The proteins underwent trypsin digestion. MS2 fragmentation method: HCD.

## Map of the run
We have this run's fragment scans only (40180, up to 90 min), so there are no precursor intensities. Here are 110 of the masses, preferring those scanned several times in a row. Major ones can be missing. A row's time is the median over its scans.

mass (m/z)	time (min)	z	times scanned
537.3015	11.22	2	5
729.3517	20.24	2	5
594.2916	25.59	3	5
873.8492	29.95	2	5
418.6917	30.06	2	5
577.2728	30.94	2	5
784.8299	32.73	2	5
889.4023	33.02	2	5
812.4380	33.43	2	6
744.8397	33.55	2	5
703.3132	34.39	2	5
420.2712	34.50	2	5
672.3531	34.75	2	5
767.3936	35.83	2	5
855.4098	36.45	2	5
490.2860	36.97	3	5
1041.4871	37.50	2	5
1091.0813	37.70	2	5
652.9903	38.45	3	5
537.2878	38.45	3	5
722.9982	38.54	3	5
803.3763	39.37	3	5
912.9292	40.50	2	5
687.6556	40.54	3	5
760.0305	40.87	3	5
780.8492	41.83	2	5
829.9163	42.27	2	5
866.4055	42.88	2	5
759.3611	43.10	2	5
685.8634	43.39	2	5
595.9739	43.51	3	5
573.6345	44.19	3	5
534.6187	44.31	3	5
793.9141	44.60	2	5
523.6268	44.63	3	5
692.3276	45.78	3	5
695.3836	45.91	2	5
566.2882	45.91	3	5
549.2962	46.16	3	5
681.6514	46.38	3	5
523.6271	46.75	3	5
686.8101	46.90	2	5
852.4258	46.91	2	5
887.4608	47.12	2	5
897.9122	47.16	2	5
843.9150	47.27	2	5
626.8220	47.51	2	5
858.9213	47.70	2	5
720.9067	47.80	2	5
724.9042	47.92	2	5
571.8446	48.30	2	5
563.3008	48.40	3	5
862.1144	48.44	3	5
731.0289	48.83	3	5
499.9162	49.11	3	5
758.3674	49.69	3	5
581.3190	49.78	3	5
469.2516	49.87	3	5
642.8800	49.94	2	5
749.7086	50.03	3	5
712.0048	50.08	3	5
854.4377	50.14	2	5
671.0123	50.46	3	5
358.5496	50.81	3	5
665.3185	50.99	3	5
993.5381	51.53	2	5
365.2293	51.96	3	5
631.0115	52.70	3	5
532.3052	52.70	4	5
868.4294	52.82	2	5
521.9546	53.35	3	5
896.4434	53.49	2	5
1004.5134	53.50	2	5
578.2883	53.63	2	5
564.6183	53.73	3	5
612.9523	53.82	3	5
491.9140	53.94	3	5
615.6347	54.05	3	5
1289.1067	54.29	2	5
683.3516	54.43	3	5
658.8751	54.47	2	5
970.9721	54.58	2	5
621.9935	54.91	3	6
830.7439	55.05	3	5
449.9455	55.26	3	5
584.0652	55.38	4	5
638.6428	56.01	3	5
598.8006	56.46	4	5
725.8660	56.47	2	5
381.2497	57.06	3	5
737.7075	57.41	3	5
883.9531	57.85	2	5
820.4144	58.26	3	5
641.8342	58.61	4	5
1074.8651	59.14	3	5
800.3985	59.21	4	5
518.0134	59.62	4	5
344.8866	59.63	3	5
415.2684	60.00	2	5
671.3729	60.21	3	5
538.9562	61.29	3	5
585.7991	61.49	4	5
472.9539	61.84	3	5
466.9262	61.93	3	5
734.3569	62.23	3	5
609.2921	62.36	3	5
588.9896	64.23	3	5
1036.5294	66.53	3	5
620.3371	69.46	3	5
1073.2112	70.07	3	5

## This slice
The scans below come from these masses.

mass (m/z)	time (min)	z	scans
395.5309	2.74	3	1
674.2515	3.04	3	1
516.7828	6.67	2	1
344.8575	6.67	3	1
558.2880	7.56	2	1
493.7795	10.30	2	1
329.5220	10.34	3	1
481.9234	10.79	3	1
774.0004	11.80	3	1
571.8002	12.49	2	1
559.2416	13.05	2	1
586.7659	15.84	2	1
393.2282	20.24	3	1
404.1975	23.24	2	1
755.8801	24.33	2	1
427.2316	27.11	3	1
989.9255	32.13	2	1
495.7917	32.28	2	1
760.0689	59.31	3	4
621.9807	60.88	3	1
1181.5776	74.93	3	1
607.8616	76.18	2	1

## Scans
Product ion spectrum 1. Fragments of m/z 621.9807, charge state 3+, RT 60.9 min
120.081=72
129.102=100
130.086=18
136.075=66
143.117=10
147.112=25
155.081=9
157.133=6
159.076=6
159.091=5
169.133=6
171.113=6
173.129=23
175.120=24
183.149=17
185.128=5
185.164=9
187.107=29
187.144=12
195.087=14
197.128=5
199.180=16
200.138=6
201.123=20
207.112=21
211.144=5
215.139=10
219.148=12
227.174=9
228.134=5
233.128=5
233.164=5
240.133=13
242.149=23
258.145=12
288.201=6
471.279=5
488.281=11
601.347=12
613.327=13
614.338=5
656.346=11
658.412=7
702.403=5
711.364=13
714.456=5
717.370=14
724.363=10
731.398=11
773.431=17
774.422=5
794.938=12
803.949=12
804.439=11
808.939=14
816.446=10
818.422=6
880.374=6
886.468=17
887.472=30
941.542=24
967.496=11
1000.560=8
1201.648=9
Likeliest peptide: unknown

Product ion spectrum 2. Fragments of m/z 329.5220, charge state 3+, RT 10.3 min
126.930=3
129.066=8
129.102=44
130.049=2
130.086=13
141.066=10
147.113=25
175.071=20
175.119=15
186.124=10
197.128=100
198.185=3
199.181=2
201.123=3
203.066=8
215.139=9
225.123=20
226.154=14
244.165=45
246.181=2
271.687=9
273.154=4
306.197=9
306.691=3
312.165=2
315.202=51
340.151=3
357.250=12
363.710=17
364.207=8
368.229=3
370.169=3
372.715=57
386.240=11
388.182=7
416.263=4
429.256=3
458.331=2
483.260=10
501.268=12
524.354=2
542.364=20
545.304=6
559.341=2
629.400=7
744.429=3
Likeliest peptide: ELDSGKLPK [99%]
Annotation:
129.10,y1-H2O
130.09,y1-NH3
147.11,y1
175.07,int(DS-CO)
186.12,int(GK)
203.07,int(DS)
215.14,a2
225.12,b2-H2O
226.15,y2-H2O
244.17,y2
271.69,y5^2+
273.15,int(SGK)
306.20,y6-H2O^2+
306.69,y6-NH3^2+
315.20,y6^2+
340.15,b3-H2O
357.25,y3
363.71,y7-H2O^2+
364.21,y7-NH3^2+
372.72,y7^2+
386.24,int(SGKL)
388.18,int(DSGK)
429.26,y8^2+
542.36,y5
629.40,y6
744.43,y7

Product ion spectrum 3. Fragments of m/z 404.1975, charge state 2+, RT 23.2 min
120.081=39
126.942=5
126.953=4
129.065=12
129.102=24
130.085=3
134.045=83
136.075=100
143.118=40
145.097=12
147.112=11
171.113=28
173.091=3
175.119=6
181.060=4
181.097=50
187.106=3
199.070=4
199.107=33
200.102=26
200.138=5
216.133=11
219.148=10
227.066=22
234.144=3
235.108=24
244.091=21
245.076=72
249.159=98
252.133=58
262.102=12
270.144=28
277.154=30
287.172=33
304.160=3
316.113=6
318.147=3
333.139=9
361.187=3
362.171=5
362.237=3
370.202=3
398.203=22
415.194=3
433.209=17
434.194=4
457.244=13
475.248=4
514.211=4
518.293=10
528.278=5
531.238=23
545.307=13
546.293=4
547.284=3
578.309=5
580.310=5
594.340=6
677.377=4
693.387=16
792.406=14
Likeliest peptide: YLPTAQD [98%]
Annotation:
134.05,y1
136.08,imm. Y
145.10,int(TA-CO)
171.11,int(PT-CO)
173.09,int(TA)
181.10,int(PT-H2O)
199.11,int(PT)
200.10,int(AQ)
244.09,y2-H2O
245.08,y2-NH3
249.16,a2
252.13,int(PTA-H2O)
262.10,y2
270.14,int(PTA)
277.15,b2
316.11,y3-NH3
333.14,y3
398.20,int(PTAQ)
457.24,b4-H2O
475.25,b4
514.21,y5-NH3
518.29,a5
528.28,b5-H2O
531.24,y5
546.29,b5

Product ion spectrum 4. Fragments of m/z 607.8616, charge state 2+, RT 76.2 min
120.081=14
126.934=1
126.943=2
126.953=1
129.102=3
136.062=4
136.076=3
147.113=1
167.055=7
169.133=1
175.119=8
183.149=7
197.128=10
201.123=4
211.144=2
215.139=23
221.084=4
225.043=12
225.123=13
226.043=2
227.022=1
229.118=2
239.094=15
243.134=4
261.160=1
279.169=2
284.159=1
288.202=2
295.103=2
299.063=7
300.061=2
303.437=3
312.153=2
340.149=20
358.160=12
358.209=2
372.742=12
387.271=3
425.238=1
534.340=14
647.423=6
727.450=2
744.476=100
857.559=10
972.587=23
Likeliest peptide: ELDLPIFVLR [99%]
Annotation:
120.08,imm. F
175.12,y1
183.15,int(LP-CO)
201.12,int(LD-CO)
211.14,int(LP)
215.14,a2
225.12,b2-H2O
229.12,int(LD)
243.13,b2
261.16,int(IF)
288.20,y2
340.15,b3-H2O
358.16,b3
372.74,y6^2+
387.27,y3
534.34,y4
647.42,y5
727.45,y6-NH3
744.48,y6
857.56,y7
972.59,y8

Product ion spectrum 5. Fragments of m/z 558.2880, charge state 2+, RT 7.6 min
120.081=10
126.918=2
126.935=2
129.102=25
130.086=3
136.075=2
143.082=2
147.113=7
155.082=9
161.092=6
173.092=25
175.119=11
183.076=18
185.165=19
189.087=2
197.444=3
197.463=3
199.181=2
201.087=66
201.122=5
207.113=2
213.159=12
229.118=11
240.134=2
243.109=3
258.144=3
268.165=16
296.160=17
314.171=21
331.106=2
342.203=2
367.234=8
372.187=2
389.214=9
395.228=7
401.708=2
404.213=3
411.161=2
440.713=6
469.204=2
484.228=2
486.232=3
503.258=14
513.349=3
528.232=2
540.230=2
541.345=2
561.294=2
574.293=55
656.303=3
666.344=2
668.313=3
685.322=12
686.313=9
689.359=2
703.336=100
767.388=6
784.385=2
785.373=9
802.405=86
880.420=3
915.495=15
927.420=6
Likeliest peptide: EAIVEANNQK [99%]
Annotation:
129.10,y1-H2O
130.09,y1-NH3
147.11,y1
173.09,a2
183.08,b2-H2O
185.17,int(IV-CO)
201.09,b2
201.12,int(VE-CO)
213.16,int(IV)
229.12,int(VE)
243.11,int(NQ)
258.14,y2-NH3
296.16,b3-H2O
314.17,b3
342.20,int(IVE)
372.19,y3-NH3
389.21,y3
395.23,b4-H2O
401.71,y7^2+
486.23,y4-NH3
503.26,y4
574.29,y5
685.32,y6-H2O
686.31,y6-NH3
703.34,y6
785.37,y7-NH3
802.41,y7
915.50,y8

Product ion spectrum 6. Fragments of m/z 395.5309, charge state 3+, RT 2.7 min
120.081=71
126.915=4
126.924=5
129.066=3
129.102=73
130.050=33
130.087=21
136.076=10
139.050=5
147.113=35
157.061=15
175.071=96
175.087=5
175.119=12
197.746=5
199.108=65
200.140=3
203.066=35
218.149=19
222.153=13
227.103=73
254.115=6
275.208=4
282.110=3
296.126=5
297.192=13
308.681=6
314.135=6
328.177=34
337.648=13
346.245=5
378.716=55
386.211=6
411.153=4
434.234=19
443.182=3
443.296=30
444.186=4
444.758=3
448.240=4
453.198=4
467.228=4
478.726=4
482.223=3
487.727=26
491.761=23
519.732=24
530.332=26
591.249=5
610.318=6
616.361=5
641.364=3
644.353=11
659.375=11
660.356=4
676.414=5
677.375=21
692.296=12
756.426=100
Likeliest peptide: DSPEPESPAKK [99%]
Annotation:
129.10,y1-H2O
130.09,y1-NH3
147.11,y1
175.07,a2
199.11,int(PE-CO)
200.14,int(AK)
203.07,b2
222.15,y4^2+
227.10,int(PE)
275.21,y2
282.11,b3-H2O
296.13,int(SPE-H2O)
297.19,int(PAK)
314.14,int(SPE)
328.18,y9^3+
346.25,y3
378.72,y7^2+
411.15,b4-H2O
434.23,y8-H2O^2+
443.30,y4
453.20,int(PEPE)
482.22,int(PESPA)
491.76,y9^2+
530.33,y5
610.32,int(PESPAK)
641.36,y6-H2O
659.38,y6
756.43,y7

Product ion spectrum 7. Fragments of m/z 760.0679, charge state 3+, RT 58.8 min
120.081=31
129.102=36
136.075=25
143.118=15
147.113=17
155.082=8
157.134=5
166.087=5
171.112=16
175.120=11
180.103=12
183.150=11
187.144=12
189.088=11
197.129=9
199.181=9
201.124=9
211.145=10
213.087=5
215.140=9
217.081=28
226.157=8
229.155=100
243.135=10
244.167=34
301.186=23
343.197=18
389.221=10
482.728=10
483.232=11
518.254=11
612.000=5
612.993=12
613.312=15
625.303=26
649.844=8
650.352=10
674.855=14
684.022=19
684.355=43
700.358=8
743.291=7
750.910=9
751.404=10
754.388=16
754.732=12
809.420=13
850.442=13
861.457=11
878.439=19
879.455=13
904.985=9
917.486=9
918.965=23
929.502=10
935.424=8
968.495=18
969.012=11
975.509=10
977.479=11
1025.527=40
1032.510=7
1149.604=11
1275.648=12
Likeliest peptide: unidentified

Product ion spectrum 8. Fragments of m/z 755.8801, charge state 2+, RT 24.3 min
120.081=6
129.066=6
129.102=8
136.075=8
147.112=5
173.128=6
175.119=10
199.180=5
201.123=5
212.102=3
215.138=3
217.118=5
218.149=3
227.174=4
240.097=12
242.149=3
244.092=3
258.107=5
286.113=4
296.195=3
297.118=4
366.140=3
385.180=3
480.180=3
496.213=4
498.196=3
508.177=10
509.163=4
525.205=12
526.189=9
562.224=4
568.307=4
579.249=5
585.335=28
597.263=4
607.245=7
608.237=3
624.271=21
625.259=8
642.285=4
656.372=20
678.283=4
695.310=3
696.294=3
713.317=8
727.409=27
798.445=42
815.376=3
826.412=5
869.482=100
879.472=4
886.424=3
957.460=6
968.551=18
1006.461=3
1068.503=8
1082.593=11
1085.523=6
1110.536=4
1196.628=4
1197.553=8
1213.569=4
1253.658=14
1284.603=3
Likeliest peptide: EQGNNVAAAAPALER [90%]
Annotation:
175.12,y1
240.10,b2-H2O
242.15,int(VAA)
258.11,b2
286.11,int(GNN)
297.12,b3-H2O
385.18,int(GNNV)
525.21,b5-H2O
526.19,b5-NH3
568.31,y5-NH3
585.34,y5
624.27,b6-H2O
625.26,b6-NH3
642.29,b6
656.37,y6
695.31,b7-H2O
696.29,b7-NH3
713.32,b7
727.41,y7
798.45,y8
869.48,y9
968.55,y10
1006.46,b11-NH3
1082.59,y11
1196.63,y12
1253.66,y13

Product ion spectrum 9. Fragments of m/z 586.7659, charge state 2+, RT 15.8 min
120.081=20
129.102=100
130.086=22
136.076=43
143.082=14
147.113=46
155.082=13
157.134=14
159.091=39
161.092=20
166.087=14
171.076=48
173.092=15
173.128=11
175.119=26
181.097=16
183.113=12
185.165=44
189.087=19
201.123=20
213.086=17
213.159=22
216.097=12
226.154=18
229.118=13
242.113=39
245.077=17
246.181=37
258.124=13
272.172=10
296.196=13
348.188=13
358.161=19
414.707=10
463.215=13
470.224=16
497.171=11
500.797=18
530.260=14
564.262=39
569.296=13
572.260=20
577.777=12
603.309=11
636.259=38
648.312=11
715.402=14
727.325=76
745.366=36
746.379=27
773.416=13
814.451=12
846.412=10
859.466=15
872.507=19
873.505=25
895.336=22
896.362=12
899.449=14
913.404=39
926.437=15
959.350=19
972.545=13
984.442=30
Likeliest peptide: STAWYTDNSK [99%]
Annotation:
129.10,y1-H2O
130.09,y1-NH3
136.08,imm. Y
147.11,y1
159.09,imm. W
161.09,a2
171.08,b2-H2O
189.09,b2
242.11,b3-H2O
348.19,y3
463.22,y4
564.26,y5
727.33,y6
913.40,y7
984.44,y8

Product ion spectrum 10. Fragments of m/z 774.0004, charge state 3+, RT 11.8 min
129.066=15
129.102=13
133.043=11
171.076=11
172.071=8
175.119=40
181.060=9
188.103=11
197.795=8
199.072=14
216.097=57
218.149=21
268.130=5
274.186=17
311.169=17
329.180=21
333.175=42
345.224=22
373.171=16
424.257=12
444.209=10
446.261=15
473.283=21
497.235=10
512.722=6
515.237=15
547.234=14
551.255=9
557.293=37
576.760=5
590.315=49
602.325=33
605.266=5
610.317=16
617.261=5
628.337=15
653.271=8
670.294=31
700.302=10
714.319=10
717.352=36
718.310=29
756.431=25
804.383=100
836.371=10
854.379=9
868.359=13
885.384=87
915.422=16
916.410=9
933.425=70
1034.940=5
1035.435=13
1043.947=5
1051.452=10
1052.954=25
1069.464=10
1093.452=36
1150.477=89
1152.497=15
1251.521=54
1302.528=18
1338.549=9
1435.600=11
Likeliest peptide: TNPTHYGNPSTGC(+57.02)ESDEQAVR [99%]
Annotation:
133.04,imm. C(cam)
172.07,int(GN)
175.12,y1
188.10,a2
199.07,b2-NH3
216.10,b2
274.19,y2
345.22,y3
473.28,y4
547.23,y9^2+
551.26,b5
576.76,b11-H2O^2+
602.33,y5
605.27,b12-H2O^2+
617.26,y11-H2O^2+
670.29,int(PTHYGN)
714.32,b6
717.35,y6
718.31,y13^2+
804.38,y7
868.36,b8-NH3
885.38,b8
915.42,y8-H2O
916.41,y8-NH3
933.43,y8
1043.95,y19-H2O^2+
1051.45,b10-H2O
1052.95,y19^2+
1069.46,b10
1093.45,y9
1150.48,y10
1152.50,b11-H2O
1251.52,y11
1338.55,y12
1435.60,y13

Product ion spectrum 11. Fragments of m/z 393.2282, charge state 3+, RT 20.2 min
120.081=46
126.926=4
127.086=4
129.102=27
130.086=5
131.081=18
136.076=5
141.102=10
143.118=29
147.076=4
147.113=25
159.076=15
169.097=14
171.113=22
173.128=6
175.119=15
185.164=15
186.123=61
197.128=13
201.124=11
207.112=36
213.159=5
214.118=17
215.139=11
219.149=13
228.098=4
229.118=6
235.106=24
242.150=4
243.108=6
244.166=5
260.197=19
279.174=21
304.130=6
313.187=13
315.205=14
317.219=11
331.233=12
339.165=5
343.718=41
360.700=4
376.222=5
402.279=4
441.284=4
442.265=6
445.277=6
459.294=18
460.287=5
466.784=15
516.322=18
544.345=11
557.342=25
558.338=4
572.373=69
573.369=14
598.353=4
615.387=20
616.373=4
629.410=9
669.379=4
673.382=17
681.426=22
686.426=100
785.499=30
Likeliest peptide: ASSFVGLNVKR [99%]
Annotation:
120.08,imm. F
131.08,a2
159.08,b2
175.12,y1
228.10,b3-H2O
315.21,y5^2+
343.72,y6^2+
402.28,y3
466.78,y8^2+
516.32,y4
629.41,y5
686.43,y6
785.50,y7

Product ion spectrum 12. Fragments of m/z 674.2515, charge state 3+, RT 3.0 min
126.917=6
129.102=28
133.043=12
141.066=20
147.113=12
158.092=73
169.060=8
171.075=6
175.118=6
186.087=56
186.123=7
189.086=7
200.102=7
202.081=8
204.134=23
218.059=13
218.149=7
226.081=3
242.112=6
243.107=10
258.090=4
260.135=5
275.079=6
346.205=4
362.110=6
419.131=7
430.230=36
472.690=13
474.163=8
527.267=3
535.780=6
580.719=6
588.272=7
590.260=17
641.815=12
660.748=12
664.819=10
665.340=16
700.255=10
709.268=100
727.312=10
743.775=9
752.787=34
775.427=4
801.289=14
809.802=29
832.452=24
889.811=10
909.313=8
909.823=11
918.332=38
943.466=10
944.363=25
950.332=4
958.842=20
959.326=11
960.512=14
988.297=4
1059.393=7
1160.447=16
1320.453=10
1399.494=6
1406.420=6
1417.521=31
Likeliest peptide: NAGC(+57.02)NSPC(+57.02)TDGC(+57.02)HC(+57.02)PEGK [99%]
Annotation:
129.10,y1-H2O
133.04,imm. C(cam)
147.11,y1
158.09,a2
169.06,b2-NH3
186.09,b2
186.12,y2-H2O
202.08,int(NS)
204.13,y2
218.06,int(GC(+57.02))
226.08,b3-NH3
243.11,b3
258.09,int(PC(+57.02))
275.08,int(C(+57.02)N)
362.11,int(C(+57.02)NS)
419.13,int(GC(+57.02)NS)
430.23,y4
472.69,y8^2+
474.16,int(PC(+57.02)TD)
580.72,y10^2+
590.26,y5
660.75,y11^2+
700.26,y12-H2O^2+
709.27,y12^2+
727.31,y6
743.78,y13-H2O^2+
752.79,y13^2+
801.29,y14-NH3^2+
809.80,y14^2+
889.81,y15^2+
909.31,b16^2+
909.82,y16-NH3^2+
918.33,y16^2+
944.36,y8
1059.39,y9
1160.45,y10
1320.45,y11
1399.49,y12-H2O
1417.52,y12

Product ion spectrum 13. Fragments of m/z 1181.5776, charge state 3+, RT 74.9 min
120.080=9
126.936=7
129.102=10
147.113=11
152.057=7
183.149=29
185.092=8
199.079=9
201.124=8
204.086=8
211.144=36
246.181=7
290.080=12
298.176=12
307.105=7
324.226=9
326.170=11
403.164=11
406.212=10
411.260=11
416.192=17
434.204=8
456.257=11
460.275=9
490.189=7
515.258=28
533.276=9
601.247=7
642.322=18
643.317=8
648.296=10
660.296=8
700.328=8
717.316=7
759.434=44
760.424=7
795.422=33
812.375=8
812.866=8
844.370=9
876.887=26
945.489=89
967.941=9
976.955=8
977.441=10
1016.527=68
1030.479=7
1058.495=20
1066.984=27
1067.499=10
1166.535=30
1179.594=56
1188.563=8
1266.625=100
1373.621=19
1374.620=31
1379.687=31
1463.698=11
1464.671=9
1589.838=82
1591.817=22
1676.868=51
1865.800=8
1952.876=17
Likeliest peptide: AGGTFVDSTKDSPSLC(+57.02)EISPLLSYAGEGLEDVVK with an M+1 precursor [99%]
Annotation:
120.08,imm. F
129.10,y1-H2O
147.11,y1
183.15,int(PL-CO)
185.09,int(SP)
201.12,int(SL)
211.14,int(PL)
246.18,y2
290.08,int(C(+57.02)E)
298.18,int(PSL)
324.23,int(PLL)
403.16,int(LC(+57.02)E)
406.21,a5
411.26,int(ISPL)
416.19,b5-H2O
434.20,b5
460.28,y4
515.26,b6-H2O
533.28,b6
648.30,b7
700.33,int(PSLC(+57.02)EI)
717.32,b8-H2O
759.43,y7
795.42,y15^2+
812.38,b16^2+
876.89,b17^2+
945.49,y9
967.94,b19-H2O^2+
976.96,b19^2+
1016.53,y10
1166.54,b12
1179.59,y11
1266.63,y12
1379.69,y13
1463.70,b15
1589.84,y15
1676.87,y16
1952.88,b19

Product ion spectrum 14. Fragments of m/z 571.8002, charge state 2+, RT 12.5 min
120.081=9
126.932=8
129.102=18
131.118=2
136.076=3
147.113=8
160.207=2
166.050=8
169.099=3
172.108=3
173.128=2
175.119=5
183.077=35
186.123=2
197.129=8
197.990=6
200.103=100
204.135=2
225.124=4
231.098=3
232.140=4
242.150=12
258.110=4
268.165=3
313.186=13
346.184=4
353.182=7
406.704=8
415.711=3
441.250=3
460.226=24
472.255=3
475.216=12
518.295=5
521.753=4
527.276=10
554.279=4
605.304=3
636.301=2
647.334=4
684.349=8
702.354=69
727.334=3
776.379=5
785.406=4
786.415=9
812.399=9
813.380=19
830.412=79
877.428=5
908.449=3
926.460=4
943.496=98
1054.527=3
Likeliest peptide: AQLQELNNGR [99%]
Annotation:
172.11,a2
175.12,y1
183.08,b2-NH3
200.10,b2
232.14,y2
242.15,int(QL)
258.11,int(QE)
313.19,b3
346.18,y3
406.70,y7-H2O^2+
415.71,y7^2+
441.25,b4
460.23,y4
472.26,y8^2+
527.28,y9-H2O^2+
684.35,y6-H2O
702.35,y6
812.40,y7-H2O
813.38,y7-NH3
830.41,y7
926.46,y8-NH3
943.50,y8
1054.53,y9-NH3

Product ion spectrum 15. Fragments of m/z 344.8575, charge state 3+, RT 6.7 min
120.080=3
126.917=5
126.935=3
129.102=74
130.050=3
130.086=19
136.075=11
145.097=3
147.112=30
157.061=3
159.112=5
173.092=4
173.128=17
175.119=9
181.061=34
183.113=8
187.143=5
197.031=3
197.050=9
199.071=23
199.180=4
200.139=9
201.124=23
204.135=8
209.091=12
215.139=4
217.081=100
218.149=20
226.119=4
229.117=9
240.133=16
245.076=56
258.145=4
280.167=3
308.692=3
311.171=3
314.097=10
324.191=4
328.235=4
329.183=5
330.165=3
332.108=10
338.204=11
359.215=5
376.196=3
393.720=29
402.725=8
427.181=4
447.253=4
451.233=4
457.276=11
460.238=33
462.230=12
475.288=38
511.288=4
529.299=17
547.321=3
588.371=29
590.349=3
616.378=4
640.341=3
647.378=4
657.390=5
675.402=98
Likeliest peptide: IDESLEKAK [99%]
Annotation:
129.10,y1-H2O
130.09,y1-NH3
147.11,y1
199.07,int(ES-H2O)
200.14,y2-H2O
201.12,a2
217.08,int(ES)
218.15,y2
229.12,b2
240.13,int(EK-H2O)
245.08,int(DE)
258.15,int(EK)
311.17,int(EKA-H2O)
314.10,int(DES-H2O)
328.24,y3-H2O
329.18,int(EKA)
330.17,a3
332.11,int(DES)
338.20,y6^2+
393.72,y7-H2O^2+
402.73,y7^2+
427.18,b4-H2O
451.23,y8-H2O^2+
457.28,y4-H2O
460.24,y8^2+
475.29,y4
588.37,y5
657.39,y6-H2O
675.40,y6

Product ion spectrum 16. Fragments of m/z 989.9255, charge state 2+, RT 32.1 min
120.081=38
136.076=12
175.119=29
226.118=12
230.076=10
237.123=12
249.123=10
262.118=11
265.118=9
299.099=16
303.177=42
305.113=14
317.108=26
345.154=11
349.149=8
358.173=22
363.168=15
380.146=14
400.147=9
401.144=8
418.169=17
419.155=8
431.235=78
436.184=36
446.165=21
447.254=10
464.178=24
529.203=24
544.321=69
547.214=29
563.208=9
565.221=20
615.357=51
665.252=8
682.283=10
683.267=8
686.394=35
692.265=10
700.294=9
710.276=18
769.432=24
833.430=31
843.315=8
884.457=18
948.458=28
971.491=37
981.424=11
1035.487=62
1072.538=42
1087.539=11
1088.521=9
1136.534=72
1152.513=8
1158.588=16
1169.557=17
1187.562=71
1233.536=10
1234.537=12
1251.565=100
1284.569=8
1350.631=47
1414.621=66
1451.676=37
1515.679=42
Likeliest peptide: SDGGFTYDTSDM(+15.99)AALQQR [99%]
Annotation:
120.08,imm. F
136.08,imm. Y
175.12,y1
230.08,int(DGG)
237.12,int(TY-CO)
249.12,int(FT)
262.12,int(GGF)
265.12,int(TY)
299.10,b4-H2O
303.18,y2
317.11,b4
363.17,int(GGFT)
380.15,int(TYD)
431.24,y3
436.18,a5
446.17,b5-H2O
464.18,b5
544.32,y4
547.21,b6-H2O
565.22,b6
615.36,y5
686.39,y6
710.28,b7-H2O
769.43,y7-CH4SO
833.43,y7
843.32,b8
884.46,y8-CH4SO
948.46,y8
971.49,y9-CH4SO
1035.49,y9
1072.54,y10-CH4SO
1136.53,y10
1187.56,y11-CH4SO
1234.54,y11-NH3
1251.57,y11
1350.63,y12-CH4SO
1414.62,y12
1451.68,y13-CH4SO
1515.68,y13

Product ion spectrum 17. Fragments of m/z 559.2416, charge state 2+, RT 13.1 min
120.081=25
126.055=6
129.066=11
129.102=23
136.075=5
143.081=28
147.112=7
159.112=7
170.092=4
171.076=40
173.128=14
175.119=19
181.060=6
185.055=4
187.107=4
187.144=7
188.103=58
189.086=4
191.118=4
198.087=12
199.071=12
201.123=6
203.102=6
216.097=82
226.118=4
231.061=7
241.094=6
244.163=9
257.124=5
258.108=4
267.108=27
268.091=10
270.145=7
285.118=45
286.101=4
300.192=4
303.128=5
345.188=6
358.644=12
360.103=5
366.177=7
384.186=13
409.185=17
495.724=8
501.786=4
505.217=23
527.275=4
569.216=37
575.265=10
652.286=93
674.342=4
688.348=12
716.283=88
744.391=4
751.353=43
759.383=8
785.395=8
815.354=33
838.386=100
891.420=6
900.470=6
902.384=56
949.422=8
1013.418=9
Likeliest peptide: NTSVFC(+57.02)SM(+15.99)R [95%]
Annotation:
120.08,imm. F
159.11,int(SV-CO)
171.08,int(TS-H2O)
175.12,y1
187.11,int(SV)
188.10,a2
189.09,int(TS)
198.09,b2-H2O
199.07,b2-NH3
216.10,b2
285.12,b3-H2O
286.10,b3-NH3
303.13,b3
345.19,y3-CH4SO
358.64,y5^2+
384.19,b4-H2O
409.19,y3
505.22,y4-CH4SO
569.22,y4
652.29,y5-CH4SO
716.28,y5
751.35,y6-CH4SO
815.35,y6
838.39,y7-CH4SO
902.38,y7

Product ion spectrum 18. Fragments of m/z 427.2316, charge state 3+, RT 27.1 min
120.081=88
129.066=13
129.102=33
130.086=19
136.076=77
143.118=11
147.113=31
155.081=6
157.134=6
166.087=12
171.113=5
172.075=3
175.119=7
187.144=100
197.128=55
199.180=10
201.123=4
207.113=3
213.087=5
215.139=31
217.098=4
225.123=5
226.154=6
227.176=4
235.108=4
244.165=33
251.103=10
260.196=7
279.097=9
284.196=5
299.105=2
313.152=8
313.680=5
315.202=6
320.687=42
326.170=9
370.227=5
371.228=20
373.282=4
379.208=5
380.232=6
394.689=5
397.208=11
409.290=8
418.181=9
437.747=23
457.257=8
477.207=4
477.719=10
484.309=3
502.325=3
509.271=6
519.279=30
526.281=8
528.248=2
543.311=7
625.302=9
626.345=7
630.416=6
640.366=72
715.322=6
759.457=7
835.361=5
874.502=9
Likeliest peptide: EIYDEKELLK [99%]
Annotation:
129.10,y1-H2O
130.09,y1-NH3
136.08,imm. Y
147.11,y1
187.14,y3^2+
215.14,a2
225.12,b2-H2O
260.20,y2
371.23,y6-H2O^2+
373.28,y3
380.23,y6^2+
437.75,y7^2+
484.31,y4-H2O
502.33,y4
519.28,y8^2+
630.42,y5
759.46,y6
874.50,y7

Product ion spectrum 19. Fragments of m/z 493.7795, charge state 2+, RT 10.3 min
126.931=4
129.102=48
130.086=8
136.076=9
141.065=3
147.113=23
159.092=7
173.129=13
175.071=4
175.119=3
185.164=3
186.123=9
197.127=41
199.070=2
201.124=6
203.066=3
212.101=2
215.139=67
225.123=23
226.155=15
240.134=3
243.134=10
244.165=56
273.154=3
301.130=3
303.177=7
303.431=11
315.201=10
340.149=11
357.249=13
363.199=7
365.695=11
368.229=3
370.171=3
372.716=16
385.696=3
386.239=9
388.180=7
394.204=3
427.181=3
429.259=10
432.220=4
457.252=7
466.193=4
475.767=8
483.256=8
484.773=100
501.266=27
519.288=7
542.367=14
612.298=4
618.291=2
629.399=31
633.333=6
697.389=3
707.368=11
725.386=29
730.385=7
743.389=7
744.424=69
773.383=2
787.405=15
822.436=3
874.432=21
The same neutral mass as scan 2, at another charge and at about the same time. The peaks in common include scan 2's y2, y3, y5, y6, y6^2+, y7, y7^2+ and y8^2+.
Likeliest peptide: ELDSGKLPK [99%]
Annotation:
129.10,y1-H2O
130.09,y1-NH3
147.11,y1
175.07,int(DS-CO)
186.12,int(GK)
203.07,int(DS)
215.14,a2
225.12,b2-H2O
226.16,y2-H2O
243.13,b2
244.17,y2
273.15,int(SGK)
315.20,y6^2+
340.15,b3-H2O
357.25,y3
363.20,b7-H2O^2+
372.72,y7^2+
386.24,int(SGKL)
388.18,int(DSGK)
427.18,b4-H2O
429.26,y8^2+
484.77,p-H2O^2+
542.37,y5
612.30,b6-H2O
629.40,y6
725.39,b7-H2O
743.39,b7
744.42,y7
822.44,b8-H2O

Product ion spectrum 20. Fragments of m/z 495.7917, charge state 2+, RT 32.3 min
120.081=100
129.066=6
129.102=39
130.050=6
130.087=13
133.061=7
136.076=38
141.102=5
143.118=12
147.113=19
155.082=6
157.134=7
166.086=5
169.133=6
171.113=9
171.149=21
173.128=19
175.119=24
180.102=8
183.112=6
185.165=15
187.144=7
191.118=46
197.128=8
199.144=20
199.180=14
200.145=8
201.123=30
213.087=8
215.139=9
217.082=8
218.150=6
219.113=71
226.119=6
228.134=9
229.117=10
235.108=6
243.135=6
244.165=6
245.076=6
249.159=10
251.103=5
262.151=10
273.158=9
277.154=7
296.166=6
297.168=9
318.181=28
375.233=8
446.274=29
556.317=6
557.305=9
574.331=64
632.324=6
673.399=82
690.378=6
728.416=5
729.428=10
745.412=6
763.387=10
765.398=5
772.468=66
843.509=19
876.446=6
Likeliest peptide: FAVVQAISR [99%]
Annotation:
120.08,imm. F
143.12,int(AV-CO)
171.11,int(AV)
171.15,int(VV-CO)
173.13,int(IS-CO)
175.12,y1
183.11,int(IS-H2O)
191.12,a2
199.14,int(VV)
201.12,int(IS)
219.11,b2
228.13,int(VQ)
262.15,y2
318.18,b3
375.23,y3
446.27,y4
556.32,y5-H2O
557.31,y5-NH3
574.33,y5
673.40,y6
729.43,b7
772.47,y7
843.51,y8

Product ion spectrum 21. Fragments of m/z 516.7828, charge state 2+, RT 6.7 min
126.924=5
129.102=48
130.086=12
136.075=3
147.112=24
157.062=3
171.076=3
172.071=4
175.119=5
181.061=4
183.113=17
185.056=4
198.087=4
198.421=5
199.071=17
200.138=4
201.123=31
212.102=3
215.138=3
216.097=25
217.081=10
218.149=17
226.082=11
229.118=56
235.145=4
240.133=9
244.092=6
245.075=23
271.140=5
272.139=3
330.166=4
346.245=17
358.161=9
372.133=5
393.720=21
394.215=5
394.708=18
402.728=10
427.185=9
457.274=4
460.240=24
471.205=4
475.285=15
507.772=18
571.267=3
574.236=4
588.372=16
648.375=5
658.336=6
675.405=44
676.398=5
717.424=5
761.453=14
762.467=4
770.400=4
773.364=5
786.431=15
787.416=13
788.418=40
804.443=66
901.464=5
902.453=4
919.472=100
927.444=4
The same neutral mass as scan 15, in a different charge state and at about the same time. The peaks in common include scan 15's b2, y1, y2, y4, y5, y6, y7^2+ and y8^2+.
Likeliest peptide: IDESLEKAK [99%]
Annotation:
129.10,y1-H2O
130.09,y1-NH3
147.11,y1
199.07,int(ES-H2O)
200.14,y2-H2O
201.12,a2
217.08,int(ES)
218.15,y2
229.12,b2
245.08,int(DE)
330.17,a3
346.25,y3
358.16,b3
393.72,y7-H2O^2+
394.22,y7-NH3^2+
402.73,y7^2+
427.19,b4-H2O
457.27,y4-H2O
460.24,y8^2+
475.29,y4
507.77,p-H2O^2+
588.37,y5
675.41,y6
786.43,y7-H2O
787.42,y7-NH3
804.44,y7
901.46,y8-H2O
902.45,y8-NH3
919.47,y8

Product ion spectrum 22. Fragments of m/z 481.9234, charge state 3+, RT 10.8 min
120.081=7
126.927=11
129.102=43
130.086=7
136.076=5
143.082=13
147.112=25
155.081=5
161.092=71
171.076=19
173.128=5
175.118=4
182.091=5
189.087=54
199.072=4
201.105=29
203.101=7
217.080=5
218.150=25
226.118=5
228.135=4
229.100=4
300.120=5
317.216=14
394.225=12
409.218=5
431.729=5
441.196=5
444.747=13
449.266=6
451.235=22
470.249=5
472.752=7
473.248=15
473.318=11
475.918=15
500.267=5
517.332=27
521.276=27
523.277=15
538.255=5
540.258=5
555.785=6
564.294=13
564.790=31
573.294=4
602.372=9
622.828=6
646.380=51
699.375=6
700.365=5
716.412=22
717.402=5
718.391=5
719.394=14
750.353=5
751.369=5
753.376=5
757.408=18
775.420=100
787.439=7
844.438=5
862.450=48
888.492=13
Likeliest peptide: QAVQETANELRGK [99%]
Annotation:
129.10,y1-H2O
130.09,y1-NH3
147.11,y1
182.09,b2-H2O
394.23,y7^2+
409.22,b4-H2O
444.75,y8^2+
473.32,y4
475.92,p-H2O^3+
500.27,y9-H2O^2+
538.26,b5-H2O
564.29,y10-H2O^2+
564.79,y10-NH3^2+
573.29,y10^2+
602.37,y5
622.83,y11^2+
699.38,y6-NH3
716.41,y6
787.44,y7
888.49,y8

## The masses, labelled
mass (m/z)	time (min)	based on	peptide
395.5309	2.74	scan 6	DSPEPESPAKK
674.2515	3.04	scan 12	NAGC(+57.02)NSPC(+57.02)TDGC(+57.02)HC(+57.02)PEGK
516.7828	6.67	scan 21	IDESLEKAK
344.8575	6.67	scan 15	IDESLEKAK
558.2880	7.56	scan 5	EAIVEANNQK
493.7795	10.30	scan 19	ELDSGKLPK
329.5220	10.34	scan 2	ELDSGKLPK
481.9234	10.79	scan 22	QAVQETANELRGK
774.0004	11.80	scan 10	TNPTHYGNPSTGC(+57.02)ESDEQAVR
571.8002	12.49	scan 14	AQLQELNNGR
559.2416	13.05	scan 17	NTSVFC(+57.02)SM(+15.99)R
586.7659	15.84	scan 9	STAWYTDNSK
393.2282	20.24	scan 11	ASSFVGLNVKR
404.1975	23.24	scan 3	YLPTAQD
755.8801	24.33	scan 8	EQGNNVAAAAPALER
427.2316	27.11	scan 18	EIYDEKELLK
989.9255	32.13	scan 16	SDGGFTYDTSDM(+15.99)AALQQR
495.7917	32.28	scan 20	FAVVQAISR
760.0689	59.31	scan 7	no label
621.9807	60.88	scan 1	no label
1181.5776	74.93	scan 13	AGGTFVDSTKDSPSLC(+57.02)EISPLLSYAGEGLEDVVK with an M+1 precursor
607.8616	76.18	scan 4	ELDLPIFVLR